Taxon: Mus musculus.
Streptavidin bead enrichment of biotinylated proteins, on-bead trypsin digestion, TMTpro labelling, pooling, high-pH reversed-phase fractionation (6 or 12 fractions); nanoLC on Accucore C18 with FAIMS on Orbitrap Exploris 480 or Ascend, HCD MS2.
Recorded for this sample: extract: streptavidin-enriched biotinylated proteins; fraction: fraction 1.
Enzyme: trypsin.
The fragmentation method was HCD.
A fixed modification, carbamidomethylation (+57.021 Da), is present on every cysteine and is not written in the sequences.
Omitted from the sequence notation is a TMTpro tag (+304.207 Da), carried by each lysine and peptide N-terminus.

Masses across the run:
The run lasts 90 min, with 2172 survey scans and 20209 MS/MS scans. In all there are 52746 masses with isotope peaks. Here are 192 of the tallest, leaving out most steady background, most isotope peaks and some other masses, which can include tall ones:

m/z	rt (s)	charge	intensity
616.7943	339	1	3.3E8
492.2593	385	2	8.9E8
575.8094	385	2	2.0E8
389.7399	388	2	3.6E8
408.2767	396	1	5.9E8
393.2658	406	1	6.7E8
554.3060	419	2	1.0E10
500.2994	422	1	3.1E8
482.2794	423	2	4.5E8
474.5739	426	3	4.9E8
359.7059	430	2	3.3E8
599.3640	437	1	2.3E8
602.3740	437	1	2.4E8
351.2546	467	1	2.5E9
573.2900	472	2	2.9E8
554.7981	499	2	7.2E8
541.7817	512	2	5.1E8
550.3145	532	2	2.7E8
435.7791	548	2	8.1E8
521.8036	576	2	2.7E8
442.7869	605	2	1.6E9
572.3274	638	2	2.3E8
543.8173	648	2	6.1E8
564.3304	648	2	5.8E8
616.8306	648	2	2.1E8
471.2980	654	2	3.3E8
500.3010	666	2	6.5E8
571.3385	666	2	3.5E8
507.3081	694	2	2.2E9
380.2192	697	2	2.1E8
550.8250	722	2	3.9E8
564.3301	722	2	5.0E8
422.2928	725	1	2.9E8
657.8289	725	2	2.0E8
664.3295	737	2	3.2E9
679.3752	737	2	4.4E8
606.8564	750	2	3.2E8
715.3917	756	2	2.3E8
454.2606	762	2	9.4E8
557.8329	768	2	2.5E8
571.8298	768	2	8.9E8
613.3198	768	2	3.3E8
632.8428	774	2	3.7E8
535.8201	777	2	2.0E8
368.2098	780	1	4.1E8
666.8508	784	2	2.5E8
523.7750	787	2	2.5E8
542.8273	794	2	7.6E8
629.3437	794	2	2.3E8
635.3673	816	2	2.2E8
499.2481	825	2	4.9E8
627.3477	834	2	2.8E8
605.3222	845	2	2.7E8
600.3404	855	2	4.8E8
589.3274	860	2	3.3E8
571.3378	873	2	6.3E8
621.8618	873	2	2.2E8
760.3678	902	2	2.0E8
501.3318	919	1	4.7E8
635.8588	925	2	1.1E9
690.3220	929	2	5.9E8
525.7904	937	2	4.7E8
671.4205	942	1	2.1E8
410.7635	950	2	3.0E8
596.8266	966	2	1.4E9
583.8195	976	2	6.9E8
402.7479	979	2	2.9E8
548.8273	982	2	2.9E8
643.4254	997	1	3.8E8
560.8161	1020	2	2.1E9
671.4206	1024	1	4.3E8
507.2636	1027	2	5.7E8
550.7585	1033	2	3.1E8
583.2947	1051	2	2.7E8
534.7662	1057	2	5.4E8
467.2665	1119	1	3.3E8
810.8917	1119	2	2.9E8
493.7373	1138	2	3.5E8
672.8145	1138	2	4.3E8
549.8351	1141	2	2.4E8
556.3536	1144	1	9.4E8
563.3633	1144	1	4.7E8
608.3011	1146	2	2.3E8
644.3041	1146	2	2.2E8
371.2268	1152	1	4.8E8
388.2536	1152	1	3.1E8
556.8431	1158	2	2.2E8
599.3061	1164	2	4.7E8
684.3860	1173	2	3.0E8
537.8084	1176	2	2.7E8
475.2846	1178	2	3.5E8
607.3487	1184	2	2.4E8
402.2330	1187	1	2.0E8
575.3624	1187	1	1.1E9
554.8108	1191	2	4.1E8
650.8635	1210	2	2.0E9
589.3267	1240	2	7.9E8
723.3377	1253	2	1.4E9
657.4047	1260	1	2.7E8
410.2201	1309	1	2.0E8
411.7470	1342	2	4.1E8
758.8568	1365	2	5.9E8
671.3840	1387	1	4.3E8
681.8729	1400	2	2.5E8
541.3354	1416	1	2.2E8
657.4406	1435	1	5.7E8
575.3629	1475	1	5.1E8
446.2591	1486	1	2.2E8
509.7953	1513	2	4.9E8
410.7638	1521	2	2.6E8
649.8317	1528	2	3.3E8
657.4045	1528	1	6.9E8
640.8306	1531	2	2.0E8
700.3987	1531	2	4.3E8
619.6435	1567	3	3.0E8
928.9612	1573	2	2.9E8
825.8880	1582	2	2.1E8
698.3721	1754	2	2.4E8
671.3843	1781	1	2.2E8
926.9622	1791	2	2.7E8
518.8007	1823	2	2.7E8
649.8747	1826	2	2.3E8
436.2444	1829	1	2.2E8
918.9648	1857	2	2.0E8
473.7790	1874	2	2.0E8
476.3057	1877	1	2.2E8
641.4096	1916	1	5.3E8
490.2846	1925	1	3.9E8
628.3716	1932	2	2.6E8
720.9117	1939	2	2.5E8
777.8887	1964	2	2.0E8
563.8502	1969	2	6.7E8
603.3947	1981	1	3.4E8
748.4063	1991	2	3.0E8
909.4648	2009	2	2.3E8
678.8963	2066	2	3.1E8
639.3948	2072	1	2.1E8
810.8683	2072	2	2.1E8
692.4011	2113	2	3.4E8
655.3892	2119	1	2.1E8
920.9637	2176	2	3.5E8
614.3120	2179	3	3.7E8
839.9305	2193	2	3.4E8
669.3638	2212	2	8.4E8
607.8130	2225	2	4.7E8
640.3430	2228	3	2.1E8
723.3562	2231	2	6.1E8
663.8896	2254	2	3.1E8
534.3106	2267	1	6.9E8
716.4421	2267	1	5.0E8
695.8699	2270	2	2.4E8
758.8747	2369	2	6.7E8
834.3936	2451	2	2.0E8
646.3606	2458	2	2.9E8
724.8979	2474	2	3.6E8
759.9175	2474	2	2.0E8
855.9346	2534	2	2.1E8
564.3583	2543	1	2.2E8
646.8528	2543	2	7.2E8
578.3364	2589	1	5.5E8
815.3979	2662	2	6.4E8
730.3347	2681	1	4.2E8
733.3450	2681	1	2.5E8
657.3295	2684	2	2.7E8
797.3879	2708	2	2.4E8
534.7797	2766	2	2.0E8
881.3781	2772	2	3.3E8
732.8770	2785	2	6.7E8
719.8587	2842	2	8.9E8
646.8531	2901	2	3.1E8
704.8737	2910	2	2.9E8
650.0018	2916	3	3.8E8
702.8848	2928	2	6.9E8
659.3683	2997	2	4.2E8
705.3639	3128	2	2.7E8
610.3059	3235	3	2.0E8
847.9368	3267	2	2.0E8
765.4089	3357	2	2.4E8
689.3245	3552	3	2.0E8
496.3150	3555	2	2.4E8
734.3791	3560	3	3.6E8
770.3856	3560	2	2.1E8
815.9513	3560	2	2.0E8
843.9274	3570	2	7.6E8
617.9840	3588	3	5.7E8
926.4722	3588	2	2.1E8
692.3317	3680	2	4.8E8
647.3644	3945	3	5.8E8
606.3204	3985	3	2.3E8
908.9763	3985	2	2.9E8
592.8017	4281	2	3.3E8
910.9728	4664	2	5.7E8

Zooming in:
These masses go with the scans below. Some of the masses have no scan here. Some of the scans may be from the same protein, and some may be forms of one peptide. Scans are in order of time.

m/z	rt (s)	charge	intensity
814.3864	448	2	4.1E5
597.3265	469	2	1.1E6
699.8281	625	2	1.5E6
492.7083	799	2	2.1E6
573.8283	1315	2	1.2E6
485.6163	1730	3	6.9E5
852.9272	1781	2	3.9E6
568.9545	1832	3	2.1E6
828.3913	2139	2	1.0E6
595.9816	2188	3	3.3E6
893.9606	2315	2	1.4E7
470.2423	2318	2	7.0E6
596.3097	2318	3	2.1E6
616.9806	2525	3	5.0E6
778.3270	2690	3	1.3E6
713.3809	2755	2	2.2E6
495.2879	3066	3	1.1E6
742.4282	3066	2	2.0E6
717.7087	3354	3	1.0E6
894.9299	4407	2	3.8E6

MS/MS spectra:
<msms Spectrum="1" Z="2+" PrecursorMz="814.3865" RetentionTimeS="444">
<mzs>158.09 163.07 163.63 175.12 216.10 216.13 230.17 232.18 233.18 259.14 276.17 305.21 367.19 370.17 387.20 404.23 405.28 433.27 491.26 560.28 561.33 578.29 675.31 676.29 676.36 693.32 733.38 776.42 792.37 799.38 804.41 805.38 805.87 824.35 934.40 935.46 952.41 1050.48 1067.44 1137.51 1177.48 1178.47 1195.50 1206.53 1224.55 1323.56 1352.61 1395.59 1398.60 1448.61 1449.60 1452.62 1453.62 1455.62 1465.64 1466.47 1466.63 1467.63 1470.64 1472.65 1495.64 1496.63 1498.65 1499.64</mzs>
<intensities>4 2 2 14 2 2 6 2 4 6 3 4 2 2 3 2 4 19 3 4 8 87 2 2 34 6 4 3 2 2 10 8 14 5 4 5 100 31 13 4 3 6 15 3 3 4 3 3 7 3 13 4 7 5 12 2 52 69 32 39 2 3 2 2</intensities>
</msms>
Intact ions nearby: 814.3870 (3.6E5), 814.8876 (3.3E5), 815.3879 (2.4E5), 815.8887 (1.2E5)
Peptide: QQDGAMDSSQTR
ID confidence: 99%
Peak annotations: 175.12 is y1, 276.17 is y2, 404.23 is y3, 491.26 is y4, 578.29 is y5, 693.32 is y6, 824.35 is y7, 952.41 is y9, 1067.44 is y10, 1195.50 is y11, 433.27 is b1, 561.33 is b2, 676.36 is b3, 733.38 is b4, 804.41 is b5, 935.46 is b6, 1050.48 is b7, 1137.51 is b8, 1224.55 is b9, 1352.61 is b10, 158.09 is y1-NH3, 259.14 is y2-NH3, 387.20 is y3-NH3, 560.28 is y5-H2O, 675.31 is y6-H2O, 676.29 is y6-NH3, 934.40 is y9-H2O, 1177.48 is y11-H2O, 1178.47 is y11-NH3, 1206.53 is b9-H2O, 405.28 is a1, 776.42 is a5, 805.38 is p-H2O(2+), 805.87 is p-NH3(2+), 216.10 is internal-SQ, 305.21 is whole tag

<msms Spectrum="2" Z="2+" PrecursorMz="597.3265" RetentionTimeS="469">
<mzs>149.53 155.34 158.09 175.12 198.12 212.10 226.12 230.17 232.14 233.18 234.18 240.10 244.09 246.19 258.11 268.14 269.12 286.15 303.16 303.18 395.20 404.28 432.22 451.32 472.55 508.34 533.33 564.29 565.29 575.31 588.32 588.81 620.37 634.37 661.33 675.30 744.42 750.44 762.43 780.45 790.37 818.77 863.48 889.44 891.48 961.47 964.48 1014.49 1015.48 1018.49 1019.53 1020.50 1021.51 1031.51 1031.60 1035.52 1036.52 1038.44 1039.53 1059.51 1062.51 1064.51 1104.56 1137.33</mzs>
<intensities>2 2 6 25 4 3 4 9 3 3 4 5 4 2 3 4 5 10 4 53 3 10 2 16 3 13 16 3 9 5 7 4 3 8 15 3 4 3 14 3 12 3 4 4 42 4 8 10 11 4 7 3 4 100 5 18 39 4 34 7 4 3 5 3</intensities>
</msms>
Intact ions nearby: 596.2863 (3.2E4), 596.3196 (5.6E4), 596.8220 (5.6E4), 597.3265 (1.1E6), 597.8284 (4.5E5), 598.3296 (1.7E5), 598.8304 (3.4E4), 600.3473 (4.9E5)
Peptide: VETQEQR
ID confidence: 98%
Peak annotations: 175.12 is y1, 303.18 is y2, 432.22 is y3, 661.33 is y5, 790.37 is y6, 404.28 is b1, 533.33 is b2, 634.37 is b3, 762.43 is b4, 891.48 is b5, 1019.53 is b6, 158.09 is y1-NH3, 286.15 is y2-NH3, 744.42 is b4-H2O, 863.48 is a5, 588.32 is p-H2O(2+), 588.81 is p-NH3(2+)

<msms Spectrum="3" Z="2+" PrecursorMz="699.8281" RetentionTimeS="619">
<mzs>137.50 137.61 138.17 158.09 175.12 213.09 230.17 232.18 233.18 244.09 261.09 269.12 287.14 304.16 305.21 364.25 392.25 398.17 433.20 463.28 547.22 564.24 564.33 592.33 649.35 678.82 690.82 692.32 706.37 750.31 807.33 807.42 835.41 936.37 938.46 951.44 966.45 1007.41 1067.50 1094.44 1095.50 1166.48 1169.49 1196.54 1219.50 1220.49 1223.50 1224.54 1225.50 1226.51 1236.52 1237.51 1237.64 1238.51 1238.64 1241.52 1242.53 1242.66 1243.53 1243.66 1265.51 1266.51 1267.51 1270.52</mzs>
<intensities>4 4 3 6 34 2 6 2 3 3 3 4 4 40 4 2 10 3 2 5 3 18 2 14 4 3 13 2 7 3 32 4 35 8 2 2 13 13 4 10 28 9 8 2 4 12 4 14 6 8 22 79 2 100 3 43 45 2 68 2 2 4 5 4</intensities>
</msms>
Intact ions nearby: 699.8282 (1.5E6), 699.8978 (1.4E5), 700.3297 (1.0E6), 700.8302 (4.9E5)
Peptide: SAEGGEMEER
ID confidence: 99%
Peak annotations: 175.12 is y1, 304.16 is y2, 433.20 is y3, 564.24 is y4, 750.31 is y6, 807.33 is y7, 936.37 is y8, 1007.41 is y9, 392.25 is b1, 463.28 is b2, 592.33 is b3, 649.35 is b4, 706.37 is b5, 835.41 is b6, 966.45 is b7, 1095.50 is b8, 1224.54 is b9, 158.09 is y1-NH3, 287.14 is y2-NH3, 547.22 is y4-NH3, 364.25 is a1, 564.33 is a3, 807.42 is a6, 938.46 is a7, 1067.50 is a8, 1196.54 is a9, 690.82 is p-H2O(2+), 244.09 is internal-EGG, 305.21 is whole tag

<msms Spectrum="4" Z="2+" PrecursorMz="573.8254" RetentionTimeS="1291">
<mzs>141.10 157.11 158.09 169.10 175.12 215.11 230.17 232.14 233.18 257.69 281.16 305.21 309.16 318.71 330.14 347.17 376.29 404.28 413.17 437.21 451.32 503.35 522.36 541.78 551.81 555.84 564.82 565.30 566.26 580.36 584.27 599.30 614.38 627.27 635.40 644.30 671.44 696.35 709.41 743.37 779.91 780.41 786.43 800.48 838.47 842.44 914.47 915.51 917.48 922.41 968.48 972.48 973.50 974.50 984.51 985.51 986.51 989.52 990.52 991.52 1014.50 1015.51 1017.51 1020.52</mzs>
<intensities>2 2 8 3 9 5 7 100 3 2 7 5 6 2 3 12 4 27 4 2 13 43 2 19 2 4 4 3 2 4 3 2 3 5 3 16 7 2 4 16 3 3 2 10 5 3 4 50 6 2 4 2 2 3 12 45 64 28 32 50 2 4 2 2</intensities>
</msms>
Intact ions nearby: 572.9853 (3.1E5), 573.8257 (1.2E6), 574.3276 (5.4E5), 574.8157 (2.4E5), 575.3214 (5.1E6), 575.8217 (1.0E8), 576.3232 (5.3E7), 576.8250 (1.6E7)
Peptide: VVPAEDGR
ID confidence: 99%
Peak annotations: 175.12 is y1, 232.14 is y2, 347.17 is y3, 644.30 is y6, 743.37 is y7, 404.28 is b1, 503.35 is b2, 671.44 is b4, 800.48 is b5, 915.51 is b6, 157.11 is y1-H2O, 158.09 is y1-NH3, 215.11 is y2-NH3, 330.14 is y3-NH3, 627.27 is y6-NH3, 376.29 is a1, 564.82 is p-H2O(2+), 141.10 is internal-PA-CO, 169.10 is internal-PA, 413.17 is internal-PAED, 305.21 is whole tag

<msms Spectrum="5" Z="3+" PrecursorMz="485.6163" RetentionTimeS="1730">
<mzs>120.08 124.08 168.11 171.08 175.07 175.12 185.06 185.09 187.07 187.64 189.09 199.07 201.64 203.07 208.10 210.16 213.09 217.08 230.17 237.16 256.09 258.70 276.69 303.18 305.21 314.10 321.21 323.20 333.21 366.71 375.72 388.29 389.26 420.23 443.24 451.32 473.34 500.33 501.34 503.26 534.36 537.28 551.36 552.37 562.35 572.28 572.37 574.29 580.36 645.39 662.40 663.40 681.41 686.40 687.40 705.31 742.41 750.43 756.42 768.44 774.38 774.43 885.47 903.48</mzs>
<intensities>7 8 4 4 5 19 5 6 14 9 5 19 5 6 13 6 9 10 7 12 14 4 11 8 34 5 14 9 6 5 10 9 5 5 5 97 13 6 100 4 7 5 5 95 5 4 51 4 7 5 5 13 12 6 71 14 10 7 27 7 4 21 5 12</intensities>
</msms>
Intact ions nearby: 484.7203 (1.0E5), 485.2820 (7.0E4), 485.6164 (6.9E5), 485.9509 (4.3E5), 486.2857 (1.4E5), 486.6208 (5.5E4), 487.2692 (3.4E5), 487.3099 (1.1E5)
Peptide: PVADSETK
ID confidence: 99%
Peak annotations: 451.32 is y1, 552.37 is y2, 276.69 is y2(2+), 681.41 is y3, 768.44 is y4, 501.34 is b2, 572.37 is b3, 687.40 is b4, 774.43 is b5, 903.48 is b6, 534.36 is y2-H2O, 663.40 is y3-H2O, 750.43 is y4-H2O, 375.72 is y4-H2O(2+), 756.42 is b5-H2O, 885.47 is b6-H2O, 473.34 is a2, 175.07 is internal-DS-CO, 185.06 is internal-DS-H2O, 187.07 is internal-AD, 189.09 is internal-SE-CO, 199.07 is internal-SE-H2O, 203.07 is internal-DS, 217.08 is internal-SE, 305.21 is whole tag

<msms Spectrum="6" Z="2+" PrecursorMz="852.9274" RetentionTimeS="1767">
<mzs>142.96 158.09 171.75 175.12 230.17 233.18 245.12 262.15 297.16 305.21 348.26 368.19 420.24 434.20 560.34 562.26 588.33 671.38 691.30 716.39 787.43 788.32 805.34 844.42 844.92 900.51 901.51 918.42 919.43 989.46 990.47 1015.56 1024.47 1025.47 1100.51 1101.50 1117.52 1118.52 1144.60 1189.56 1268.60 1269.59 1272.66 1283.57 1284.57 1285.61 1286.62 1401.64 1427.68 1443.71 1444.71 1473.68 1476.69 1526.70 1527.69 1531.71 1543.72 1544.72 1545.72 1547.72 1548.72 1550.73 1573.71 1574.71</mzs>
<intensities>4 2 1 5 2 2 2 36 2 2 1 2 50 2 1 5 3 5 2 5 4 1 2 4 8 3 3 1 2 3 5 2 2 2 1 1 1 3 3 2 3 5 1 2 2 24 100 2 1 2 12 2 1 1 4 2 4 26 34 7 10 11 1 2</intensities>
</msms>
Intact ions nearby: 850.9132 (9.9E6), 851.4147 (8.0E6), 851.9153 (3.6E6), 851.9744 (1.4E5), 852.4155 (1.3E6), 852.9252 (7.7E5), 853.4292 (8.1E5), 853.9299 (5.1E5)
Peptide: DPAQALNEQGDSR
ID confidence: 99%
Peak annotations: 175.12 is y1, 262.15 is y2, 434.20 is y4, 562.26 is y5, 691.30 is y6, 805.34 is y7, 918.42 is y8, 989.46 is y9, 1117.52 is y10, 1285.61 is y12, 420.24 is b1, 588.33 is b3, 716.39 is b4, 787.43 is b5, 900.51 is b6, 1443.71 is b11, 158.09 is y1-NH3, 245.12 is y2-NH3, 788.32 is y7-NH3, 1100.51 is y10-NH3, 560.34 is a3, 844.42 is p-NH3(2+), 297.16 is internal-PAQ, 368.19 is internal-PAQA, 305.21 is whole tag

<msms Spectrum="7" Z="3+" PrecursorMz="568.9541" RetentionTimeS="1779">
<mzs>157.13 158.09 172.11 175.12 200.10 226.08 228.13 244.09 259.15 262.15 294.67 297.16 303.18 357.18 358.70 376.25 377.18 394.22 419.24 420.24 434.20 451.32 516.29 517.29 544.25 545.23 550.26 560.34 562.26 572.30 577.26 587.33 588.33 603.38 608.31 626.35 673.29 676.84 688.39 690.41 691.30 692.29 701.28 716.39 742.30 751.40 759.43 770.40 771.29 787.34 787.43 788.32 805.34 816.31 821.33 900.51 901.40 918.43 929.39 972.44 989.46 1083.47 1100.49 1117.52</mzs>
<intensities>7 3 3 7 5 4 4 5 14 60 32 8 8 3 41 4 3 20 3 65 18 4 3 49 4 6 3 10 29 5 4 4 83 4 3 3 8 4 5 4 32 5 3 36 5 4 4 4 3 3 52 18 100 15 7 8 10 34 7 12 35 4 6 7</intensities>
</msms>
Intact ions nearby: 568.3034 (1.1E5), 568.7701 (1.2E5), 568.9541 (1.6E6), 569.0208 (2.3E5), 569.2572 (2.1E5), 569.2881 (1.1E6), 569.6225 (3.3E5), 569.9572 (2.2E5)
The same neutral mass as scan 6, in a different charge state and at about the same time. Recurring here: scan 6's y2, y4, y5, y6, y7, y8, y9 and y10.
Peptide: DPAQALNEQGDSR
ID confidence: 99%
Peak annotations: 175.12 is y1, 262.15 is y2, 377.18 is y3, 434.20 is y4, 562.26 is y5, 691.30 is y6, 805.34 is y7, 918.43 is y8, 989.46 is y9, 1117.52 is y10, 420.24 is b1, 517.29 is b2, 588.33 is b3, 716.39 is b4, 787.43 is b5, 900.51 is b6, 158.09 is y1-NH3, 544.25 is y5-H2O, 545.23 is y5-NH3, 673.29 is y6-H2O, 787.34 is y7-H2O, 788.32 is y7-NH3, 901.40 is y8-NH3, 972.44 is y9-NH3, 1100.49 is y10-NH3, 550.26 is y10-H2O(2+), 770.40 is b5-NH3, 560.34 is a3, 688.39 is a4, 759.43 is a5, 172.11 is internal-AQ-CO, 200.10 is internal-AQ, 226.08 is internal-NE-H2O, 228.13 is internal-LN, 244.09 is internal-NE, 297.16 is internal-PAQ, 357.18 is internal-LNE

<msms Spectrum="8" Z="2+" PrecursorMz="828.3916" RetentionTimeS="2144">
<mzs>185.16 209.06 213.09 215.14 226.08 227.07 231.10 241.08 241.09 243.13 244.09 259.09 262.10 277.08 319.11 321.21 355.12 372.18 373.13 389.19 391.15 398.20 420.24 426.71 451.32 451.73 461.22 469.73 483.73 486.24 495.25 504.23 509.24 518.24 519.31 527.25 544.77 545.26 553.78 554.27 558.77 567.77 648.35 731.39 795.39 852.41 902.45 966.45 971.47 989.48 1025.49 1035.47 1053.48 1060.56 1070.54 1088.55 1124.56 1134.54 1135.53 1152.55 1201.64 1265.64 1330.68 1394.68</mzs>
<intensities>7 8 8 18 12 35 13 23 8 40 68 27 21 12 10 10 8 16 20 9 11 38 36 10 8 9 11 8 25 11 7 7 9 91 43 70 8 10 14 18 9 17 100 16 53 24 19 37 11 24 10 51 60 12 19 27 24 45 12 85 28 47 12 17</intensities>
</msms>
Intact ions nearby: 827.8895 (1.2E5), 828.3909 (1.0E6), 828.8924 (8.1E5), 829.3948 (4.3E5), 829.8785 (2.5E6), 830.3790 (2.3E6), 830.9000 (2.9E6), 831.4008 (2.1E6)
Peptide: DVEM[Oxidation]GNSVIEEN
ID confidence: 99%
Peak annotations: 262.10 is y2, 391.15 is y3, 504.23 is y4, 420.24 is b1, 519.31 is b2, 648.35 is b3, 795.39 is b4, 852.41 is b5, 966.45 is b6, 1053.48 is b7, 1152.55 is b8, 1265.64 is b9, 1394.68 is b10, 244.09 is y2-H2O, 373.13 is y3-H2O, 731.39 is b4-CH4SO, 902.45 is b6-CH4SO, 989.48 is b7-CH4SO, 1035.47 is b7-H2O, 1088.55 is b8-CH4SO, 1134.54 is b8-H2O, 1135.53 is b8-NH3, 1201.64 is b9-CH4SO, 1330.68 is b10-CH4SO, 1025.49 is a7, 1124.56 is a8, 215.14 is internal-IE-CO, 231.10 is internal-EE-CO, 241.08 is internal-EE-H2O, 243.13 is internal-IE, 259.09 is internal-EE, 277.08 is internal-EM[Oxidation], 319.11 is internal-M[Oxidation]GN, 372.18 is internal-IEE

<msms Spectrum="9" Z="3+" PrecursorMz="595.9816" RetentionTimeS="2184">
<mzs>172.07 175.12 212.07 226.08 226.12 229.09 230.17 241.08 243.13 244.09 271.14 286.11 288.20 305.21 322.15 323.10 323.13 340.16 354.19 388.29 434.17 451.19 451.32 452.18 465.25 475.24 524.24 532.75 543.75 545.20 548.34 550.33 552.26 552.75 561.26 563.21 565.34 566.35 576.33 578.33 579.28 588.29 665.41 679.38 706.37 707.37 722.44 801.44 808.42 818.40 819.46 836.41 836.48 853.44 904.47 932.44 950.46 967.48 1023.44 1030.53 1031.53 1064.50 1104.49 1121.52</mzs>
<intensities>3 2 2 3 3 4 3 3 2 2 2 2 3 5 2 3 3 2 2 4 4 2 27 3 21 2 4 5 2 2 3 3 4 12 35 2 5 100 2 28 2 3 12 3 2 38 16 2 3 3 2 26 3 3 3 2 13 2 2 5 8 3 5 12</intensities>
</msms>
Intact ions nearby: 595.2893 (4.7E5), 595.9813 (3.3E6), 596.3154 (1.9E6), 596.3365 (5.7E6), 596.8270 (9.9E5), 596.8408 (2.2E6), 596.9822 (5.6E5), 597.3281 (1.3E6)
Peptide: CLEENNGVDK
ID confidence: 70%
Lower-ranked matches: CIEENNGVDK (30%)
Leucine and isoleucine cannot be told apart here.
Peak annotations for the leading candidate: 451.32 is y1, 566.35 is y2, 665.41 is y3, 722.44 is y4, 836.48 is y5, 465.25 is b1, 578.33 is b2, 707.37 is b3, 836.41 is b4, 950.46 is b5, 1064.50 is b6, 1121.52 is b7, 548.34 is y2-H2O, 819.46 is y5-NH3, 818.40 is b4-H2O, 932.44 is b5-H2O, 1104.49 is b7-NH3, 550.33 is a2, 679.38 is a3, 808.42 is a4, 172.07 is internal-NG, 226.08 is internal-EN-H2O, 229.09 is internal-NN, 243.13 is internal-LE, 244.09 is internal-EN, 271.14 is internal-NGV, 286.11 is internal-NNG, 305.21 is whole tag

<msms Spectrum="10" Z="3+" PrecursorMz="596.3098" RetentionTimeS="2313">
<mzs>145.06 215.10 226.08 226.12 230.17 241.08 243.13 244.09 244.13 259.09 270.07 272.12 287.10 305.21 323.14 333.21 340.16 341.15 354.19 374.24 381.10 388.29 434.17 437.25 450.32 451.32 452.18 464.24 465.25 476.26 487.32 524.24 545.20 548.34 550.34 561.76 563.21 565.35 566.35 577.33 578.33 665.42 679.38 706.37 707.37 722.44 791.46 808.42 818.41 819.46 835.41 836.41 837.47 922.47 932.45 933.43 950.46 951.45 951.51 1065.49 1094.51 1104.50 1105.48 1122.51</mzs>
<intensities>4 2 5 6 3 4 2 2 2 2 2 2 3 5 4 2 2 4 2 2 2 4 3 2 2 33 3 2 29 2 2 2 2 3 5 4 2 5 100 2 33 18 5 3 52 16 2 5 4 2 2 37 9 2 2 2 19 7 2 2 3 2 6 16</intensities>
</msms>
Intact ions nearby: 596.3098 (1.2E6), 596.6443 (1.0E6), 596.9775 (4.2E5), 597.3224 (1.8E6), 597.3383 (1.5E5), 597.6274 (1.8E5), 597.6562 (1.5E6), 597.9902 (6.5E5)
Peptide: CLEENN[Deamidated]GVDK
ID confidence: 95%
Peak annotations: 451.32 is y1, 566.35 is y2, 665.42 is y3, 333.21 is y3(2+), 722.44 is y4, 837.47 is y5, 951.51 is y6, 476.26 is y6(2+), 465.25 is b1, 578.33 is b2, 707.37 is b3, 836.41 is b4, 950.46 is b5, 1065.49 is b6, 1122.51 is b7, 548.34 is y2-H2O, 819.46 is y5-H2O, 818.41 is b4-H2O, 932.45 is b5-H2O, 933.43 is b5-NH3, 1104.50 is b7-H2O, 1105.48 is b7-NH3, 437.25 is a1, 550.34 is a2, 679.38 is a3, 808.42 is a4, 922.47 is a5, 1094.51 is a7, 215.10 is internal-VD, 226.08 is internal-EN-H2O, 241.08 is internal-EE-H2O, 243.13 is internal-LE, 244.09 is internal-EN, 259.09 is internal-EE, 272.12 is internal-N[Deamidated]GV, 287.10 is internal-NN[Deamidated]G, 305.21 is whole tag

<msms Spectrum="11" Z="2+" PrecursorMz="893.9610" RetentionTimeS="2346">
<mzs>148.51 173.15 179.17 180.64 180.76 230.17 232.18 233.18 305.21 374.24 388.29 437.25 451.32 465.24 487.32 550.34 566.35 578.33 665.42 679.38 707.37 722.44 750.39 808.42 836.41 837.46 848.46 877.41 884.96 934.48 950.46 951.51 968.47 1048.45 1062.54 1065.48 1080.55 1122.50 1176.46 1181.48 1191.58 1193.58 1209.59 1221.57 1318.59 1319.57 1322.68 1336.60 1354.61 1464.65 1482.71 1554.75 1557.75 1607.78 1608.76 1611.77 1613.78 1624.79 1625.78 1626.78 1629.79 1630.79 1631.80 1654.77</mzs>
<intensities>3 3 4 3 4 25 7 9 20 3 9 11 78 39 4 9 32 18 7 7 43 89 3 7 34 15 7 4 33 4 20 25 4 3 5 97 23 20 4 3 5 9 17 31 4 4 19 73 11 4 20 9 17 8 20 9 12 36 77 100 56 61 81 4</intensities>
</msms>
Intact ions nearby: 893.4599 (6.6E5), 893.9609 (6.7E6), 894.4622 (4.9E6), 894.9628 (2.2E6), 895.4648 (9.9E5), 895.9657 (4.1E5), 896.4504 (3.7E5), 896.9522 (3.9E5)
Same neutral mass as scan 10, in a different charge state. Recurring here: scan 10's b6, b7, y1, y2, y3, y4, y5 and y6.
Peptide: CLEENN[Deamidated]GVDK
ID confidence: 95%
Peak annotations: 451.32 is y1, 566.35 is y2, 665.42 is y3, 722.44 is y4, 837.46 is y5, 951.51 is y6, 1080.55 is y7, 1209.59 is y8, 1322.68 is y9, 465.24 is b1, 578.33 is b2, 707.37 is b3, 836.41 is b4, 950.46 is b5, 1065.48 is b6, 1122.50 is b7, 1221.57 is b8, 1336.60 is b9, 934.48 is y6-NH3, 1062.54 is y7-H2O, 1191.58 is y8-H2O, 1048.45 is b6-NH3, 1318.59 is b9-H2O, 1319.57 is b9-NH3, 437.25 is a1, 550.34 is a2, 679.38 is a3, 808.42 is a4, 1193.58 is a8, 884.96 is p-H2O(2+), 305.21 is whole tag

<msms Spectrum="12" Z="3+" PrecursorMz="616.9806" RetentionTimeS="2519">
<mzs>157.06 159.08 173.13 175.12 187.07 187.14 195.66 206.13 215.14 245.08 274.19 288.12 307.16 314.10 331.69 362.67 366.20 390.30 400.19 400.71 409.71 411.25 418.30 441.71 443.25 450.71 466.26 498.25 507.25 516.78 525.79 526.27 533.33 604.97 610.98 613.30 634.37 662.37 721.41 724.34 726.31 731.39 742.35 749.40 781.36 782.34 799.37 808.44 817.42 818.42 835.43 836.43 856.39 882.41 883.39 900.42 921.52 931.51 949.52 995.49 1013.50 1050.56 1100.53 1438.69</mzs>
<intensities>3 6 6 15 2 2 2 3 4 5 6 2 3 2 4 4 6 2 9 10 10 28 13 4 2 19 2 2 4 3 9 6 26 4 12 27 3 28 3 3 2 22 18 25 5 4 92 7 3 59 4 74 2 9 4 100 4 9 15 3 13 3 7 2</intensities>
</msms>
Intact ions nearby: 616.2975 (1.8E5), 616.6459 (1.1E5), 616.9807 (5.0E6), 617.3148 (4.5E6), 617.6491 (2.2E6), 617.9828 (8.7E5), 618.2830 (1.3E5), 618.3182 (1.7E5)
Peptide: IDESSLTGESDHVR
ID confidence: 99%
Peak annotations: 175.12 is y1, 274.19 is y2, 411.25 is y3, 206.13 is y3(2+), 526.27 is y4, 613.30 is y5, 307.16 is y5(2+), 742.35 is y6, 799.37 is y7, 400.19 is y7(2+), 900.42 is y8, 450.71 is y8(2+), 1013.50 is y9, 507.25 is y9(2+), 1100.53 is y10, 418.30 is b1, 533.33 is b2, 662.37 is b3, 749.40 is b4, 836.43 is b5, 949.52 is b6, 1050.56 is b7, 1438.69 is b11, 724.34 is y6-H2O, 362.67 is y6-H2O(2+), 781.36 is y7-H2O, 782.34 is y7-NH3, 882.41 is y8-H2O, 883.39 is y8-NH3, 441.71 is y8-H2O(2+), 995.49 is y9-H2O, 498.25 is y9-H2O(2+), 731.39 is b4-H2O, 818.42 is b5-H2O, 931.51 is b6-H2O, 390.30 is a1, 634.37 is a3, 721.41 is a4, 808.44 is a5, 921.52 is a6, 610.98 is p-H2O(3+), 159.08 is internal-TG, 187.07 is internal-GE, 187.14 is internal-LT-CO, 215.14 is internal-LT, 245.08 is internal-DE, 288.12 is internal-TGE

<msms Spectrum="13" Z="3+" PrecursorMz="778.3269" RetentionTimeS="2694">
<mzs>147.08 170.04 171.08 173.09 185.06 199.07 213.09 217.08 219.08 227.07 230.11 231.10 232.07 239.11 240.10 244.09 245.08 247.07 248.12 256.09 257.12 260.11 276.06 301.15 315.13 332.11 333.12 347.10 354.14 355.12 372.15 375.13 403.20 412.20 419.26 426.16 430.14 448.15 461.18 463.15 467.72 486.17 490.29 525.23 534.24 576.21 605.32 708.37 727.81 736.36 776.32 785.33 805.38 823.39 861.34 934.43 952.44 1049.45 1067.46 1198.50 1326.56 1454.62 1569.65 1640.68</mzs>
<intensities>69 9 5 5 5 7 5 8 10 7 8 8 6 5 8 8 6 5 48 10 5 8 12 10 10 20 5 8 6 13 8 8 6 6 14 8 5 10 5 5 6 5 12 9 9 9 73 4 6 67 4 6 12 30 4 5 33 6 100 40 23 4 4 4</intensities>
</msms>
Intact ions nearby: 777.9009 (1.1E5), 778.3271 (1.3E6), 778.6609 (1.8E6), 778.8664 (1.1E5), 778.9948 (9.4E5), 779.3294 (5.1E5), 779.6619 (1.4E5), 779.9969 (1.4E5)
Peptide: NADMSEDMQQDAVDCATQ
ID confidence: 99%
Peak annotations: 147.08 is y1, 248.12 is y2, 419.26 is b1, 490.29 is b2, 605.32 is b3, 736.36 is b4, 823.39 is b5, 952.44 is b6, 1067.46 is b7, 1198.50 is b8, 1326.56 is b9, 1454.62 is b10, 1569.65 is b11, 1640.68 is b12, 230.11 is y2-H2O, 231.10 is y2-NH3, 301.15 is y3-H2O, 461.18 is y4-H2O, 576.21 is y5-H2O, 861.34 is y8-H2O, 805.38 is b5-H2O, 934.43 is b6-H2O, 1049.45 is b7-H2O, 708.37 is a4, 173.09 is internal-AT, 199.07 is internal-SE-H2O, 217.08 is internal-SE, 219.08 is internal-MS, 227.07 is internal-ED-H2O, 232.07 is internal-CA, 244.09 is internal-QD, 245.08 is internal-ED, 247.07 is internal-DM, 257.12 is internal-QQ, 260.11 is internal-MQ, 276.06 is internal-DC, 315.13 is internal-QDA, 332.11 is internal-SED, 333.12 is internal-CAT, 347.10 is internal-DCA, 372.15 is internal-QQD, 375.13 is internal-DMQ, 448.15 is internal-DCAT, 463.15 is internal-DMSE

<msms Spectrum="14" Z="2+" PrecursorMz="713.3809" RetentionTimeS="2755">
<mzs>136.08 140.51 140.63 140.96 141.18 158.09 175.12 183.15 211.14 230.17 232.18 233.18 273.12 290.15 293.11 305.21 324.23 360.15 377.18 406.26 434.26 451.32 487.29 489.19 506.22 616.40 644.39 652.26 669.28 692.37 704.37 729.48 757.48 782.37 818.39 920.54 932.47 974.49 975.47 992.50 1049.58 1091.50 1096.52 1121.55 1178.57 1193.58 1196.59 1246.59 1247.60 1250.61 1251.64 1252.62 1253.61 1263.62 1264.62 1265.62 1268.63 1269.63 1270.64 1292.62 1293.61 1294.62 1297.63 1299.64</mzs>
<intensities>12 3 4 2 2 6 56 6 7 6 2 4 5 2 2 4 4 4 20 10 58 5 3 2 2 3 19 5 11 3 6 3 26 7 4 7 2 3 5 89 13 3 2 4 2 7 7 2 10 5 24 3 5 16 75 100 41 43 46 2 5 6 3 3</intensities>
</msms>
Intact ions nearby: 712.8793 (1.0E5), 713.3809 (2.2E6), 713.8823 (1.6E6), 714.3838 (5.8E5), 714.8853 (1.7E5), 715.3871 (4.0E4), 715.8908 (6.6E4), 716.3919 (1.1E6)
Peptide: EPLIYESDR
ID confidence: 99%
Peak annotations: 175.12 is y1, 290.15 is y2, 377.18 is y3, 506.22 is y4, 669.28 is y5, 782.37 is y6, 992.50 is y8, 434.26 is b1, 644.39 is b3, 757.48 is b4, 920.54 is b5, 1049.58 is b6, 1251.64 is b8, 158.09 is y1-NH3, 273.12 is y2-NH3, 360.15 is y3-NH3, 489.19 is y4-NH3, 652.26 is y5-NH3, 974.49 is y8-H2O, 975.47 is y8-NH3, 406.26 is a1, 616.40 is a3, 729.48 is a4, 704.37 is p-H2O(2+), 183.15 is internal-PL-CO, 211.14 is internal-PL, 293.11 is internal-YE, 324.23 is internal-PLI, 487.29 is internal-PLIY, 136.08 is imm. Y, 305.21 is whole tag

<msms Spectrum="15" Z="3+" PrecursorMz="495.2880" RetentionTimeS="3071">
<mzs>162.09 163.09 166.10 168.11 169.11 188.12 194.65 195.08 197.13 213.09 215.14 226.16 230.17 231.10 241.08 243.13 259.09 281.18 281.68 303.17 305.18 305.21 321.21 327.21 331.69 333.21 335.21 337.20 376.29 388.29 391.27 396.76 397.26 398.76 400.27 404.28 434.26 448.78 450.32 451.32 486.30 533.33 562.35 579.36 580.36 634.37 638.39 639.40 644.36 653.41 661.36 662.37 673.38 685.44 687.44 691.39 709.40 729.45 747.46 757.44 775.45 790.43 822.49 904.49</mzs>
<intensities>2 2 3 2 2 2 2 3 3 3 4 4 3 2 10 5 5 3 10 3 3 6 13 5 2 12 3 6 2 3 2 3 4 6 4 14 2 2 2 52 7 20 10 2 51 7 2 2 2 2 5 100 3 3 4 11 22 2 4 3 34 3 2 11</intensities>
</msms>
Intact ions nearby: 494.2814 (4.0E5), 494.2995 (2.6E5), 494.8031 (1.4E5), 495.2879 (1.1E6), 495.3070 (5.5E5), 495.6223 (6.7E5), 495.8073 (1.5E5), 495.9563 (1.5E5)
Peptide: VEELEEK
ID confidence: 98%
Peak annotations: 451.32 is y1, 226.16 is y1(2+), 580.36 is y2, 709.40 is y3, 822.49 is y4, 404.28 is b1, 533.33 is b2, 662.37 is b3, 775.45 is b4, 904.49 is b5, 562.35 is y2-H2O, 281.68 is y2-H2O(2+), 691.39 is y3-H2O, 644.36 is b3-H2O, 757.44 is b4-H2O, 376.29 is a1, 634.37 is a3, 747.46 is a4, 215.14 is internal-EL-CO, 231.10 is internal-EE-CO, 241.08 is internal-EE-H2O, 243.13 is internal-EL, 259.09 is internal-EE, 305.21 is whole tag

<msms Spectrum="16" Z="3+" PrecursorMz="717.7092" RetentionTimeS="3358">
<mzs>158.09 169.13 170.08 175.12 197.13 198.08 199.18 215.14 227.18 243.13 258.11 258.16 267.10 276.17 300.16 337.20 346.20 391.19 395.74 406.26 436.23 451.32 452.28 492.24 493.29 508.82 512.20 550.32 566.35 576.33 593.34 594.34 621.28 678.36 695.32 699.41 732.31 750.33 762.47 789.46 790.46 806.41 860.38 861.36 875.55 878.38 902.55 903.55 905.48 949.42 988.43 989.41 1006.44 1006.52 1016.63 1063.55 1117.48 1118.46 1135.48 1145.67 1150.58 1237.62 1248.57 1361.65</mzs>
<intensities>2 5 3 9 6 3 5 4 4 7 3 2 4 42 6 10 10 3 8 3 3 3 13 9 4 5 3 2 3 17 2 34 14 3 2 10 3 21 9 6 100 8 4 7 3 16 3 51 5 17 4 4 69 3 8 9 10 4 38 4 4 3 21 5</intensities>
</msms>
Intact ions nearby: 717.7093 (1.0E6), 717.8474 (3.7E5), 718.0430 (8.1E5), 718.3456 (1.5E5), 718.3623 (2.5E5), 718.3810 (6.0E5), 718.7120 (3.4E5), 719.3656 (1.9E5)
Peptide: TSTPVILEGAQEETDTR
ID confidence: 99%
Peak annotations: 175.12 is y1, 276.17 is y2, 391.19 is y3, 492.24 is y4, 621.28 is y5, 750.33 is y6, 878.38 is y7, 949.42 is y8, 1006.44 is y9, 1135.48 is y10, 1248.57 is y11, 1361.65 is y12, 406.26 is b1, 493.29 is b2, 594.34 is b3, 790.46 is b5, 903.55 is b6, 1016.63 is b7, 1145.67 is b8, 158.09 is y1-NH3, 258.16 is y2-H2O, 732.31 is y6-H2O, 860.38 is y7-H2O, 861.36 is y7-NH3, 988.43 is y9-H2O, 989.41 is y9-NH3, 1117.48 is y10-H2O, 1118.46 is y10-NH3, 576.33 is b3-H2O, 566.35 is a3, 762.47 is a5, 875.55 is a6, 169.13 is internal-PV-CO, 197.13 is internal-PV, 199.18 is internal-IL-CO, 215.14 is internal-LE-CO, 227.18 is internal-IL, 243.13 is internal-LE, 258.11 is internal-QE, 300.16 is internal-LEG

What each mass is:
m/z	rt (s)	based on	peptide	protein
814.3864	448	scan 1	QQDGAMDSSQTR	Atp2b3
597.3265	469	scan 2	VETQEQR	Bod1l
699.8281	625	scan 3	SAEGGEMEER	Atp2b3
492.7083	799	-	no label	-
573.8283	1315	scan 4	VVPAEDGR	Rab3d
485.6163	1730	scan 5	PVADSETK	Slc1a3
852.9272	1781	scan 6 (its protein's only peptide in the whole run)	DPAQALNEQGDSR	Wdfy3 (rests on one peptide)
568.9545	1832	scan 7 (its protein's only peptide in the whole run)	DPAQALNEQGDSR	Wdfy3 (rests on one peptide)
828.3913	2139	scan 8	DVEM[Oxidation]GNSVIEEN	Slc1a3
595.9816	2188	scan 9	CLEENNGVDK (I or L uncertain)	Slc1a3 (or a close relative)
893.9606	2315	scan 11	CLEENN[Deamidated]GVDK	Slc1a3 (or a close relative)
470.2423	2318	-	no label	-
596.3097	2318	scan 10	CLEENN[Deamidated]GVDK	Slc1a3 (or a close relative)
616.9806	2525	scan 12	IDESSLTGESDHVR	Atp2b3
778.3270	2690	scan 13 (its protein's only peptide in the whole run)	NADMSEDMQQDAVDCATQ	Dynll2 (rests on one peptide)
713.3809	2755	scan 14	EPLIYESDR	Fmnl1
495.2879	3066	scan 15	VEELEEK	Fmnl1
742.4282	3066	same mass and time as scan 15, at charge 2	VEELEEK	Fmnl1
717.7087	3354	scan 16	TSTPVILEGAQEETDTR	Bod1l
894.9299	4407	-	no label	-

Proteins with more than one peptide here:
- Scans 1, 3 and 12: 3 peptides of Calcium-transporting ATPase (Atp2b3, Q0VF55). These scans cover residues 239-252, 308-319 and 336-345 of its 1220 residues.
- Scans 2 and 16: 2 peptides of Biorientation of chromosomes in cell division protein 1-like 1 (Bod1l, E9Q6J5). These scans cover residues 655-671 and 1721-1727 of its 3032 residues.
- Scans 5, 8, 9, 10 and 11: 3 peptides of Excitatory amino acid transporter 1 (Slc1a3, P56564). These scans cover residues 375-384, 506-517 and 535-542 of its 543 residues. 1 of the peptides could also come from a close relative.
- Scans 14 and 15: 2 peptides of Formin-like protein 1 (Fmnl1, Q9JL26). These scans cover residues 479-485 and 1043-1051 of its 1094 residues.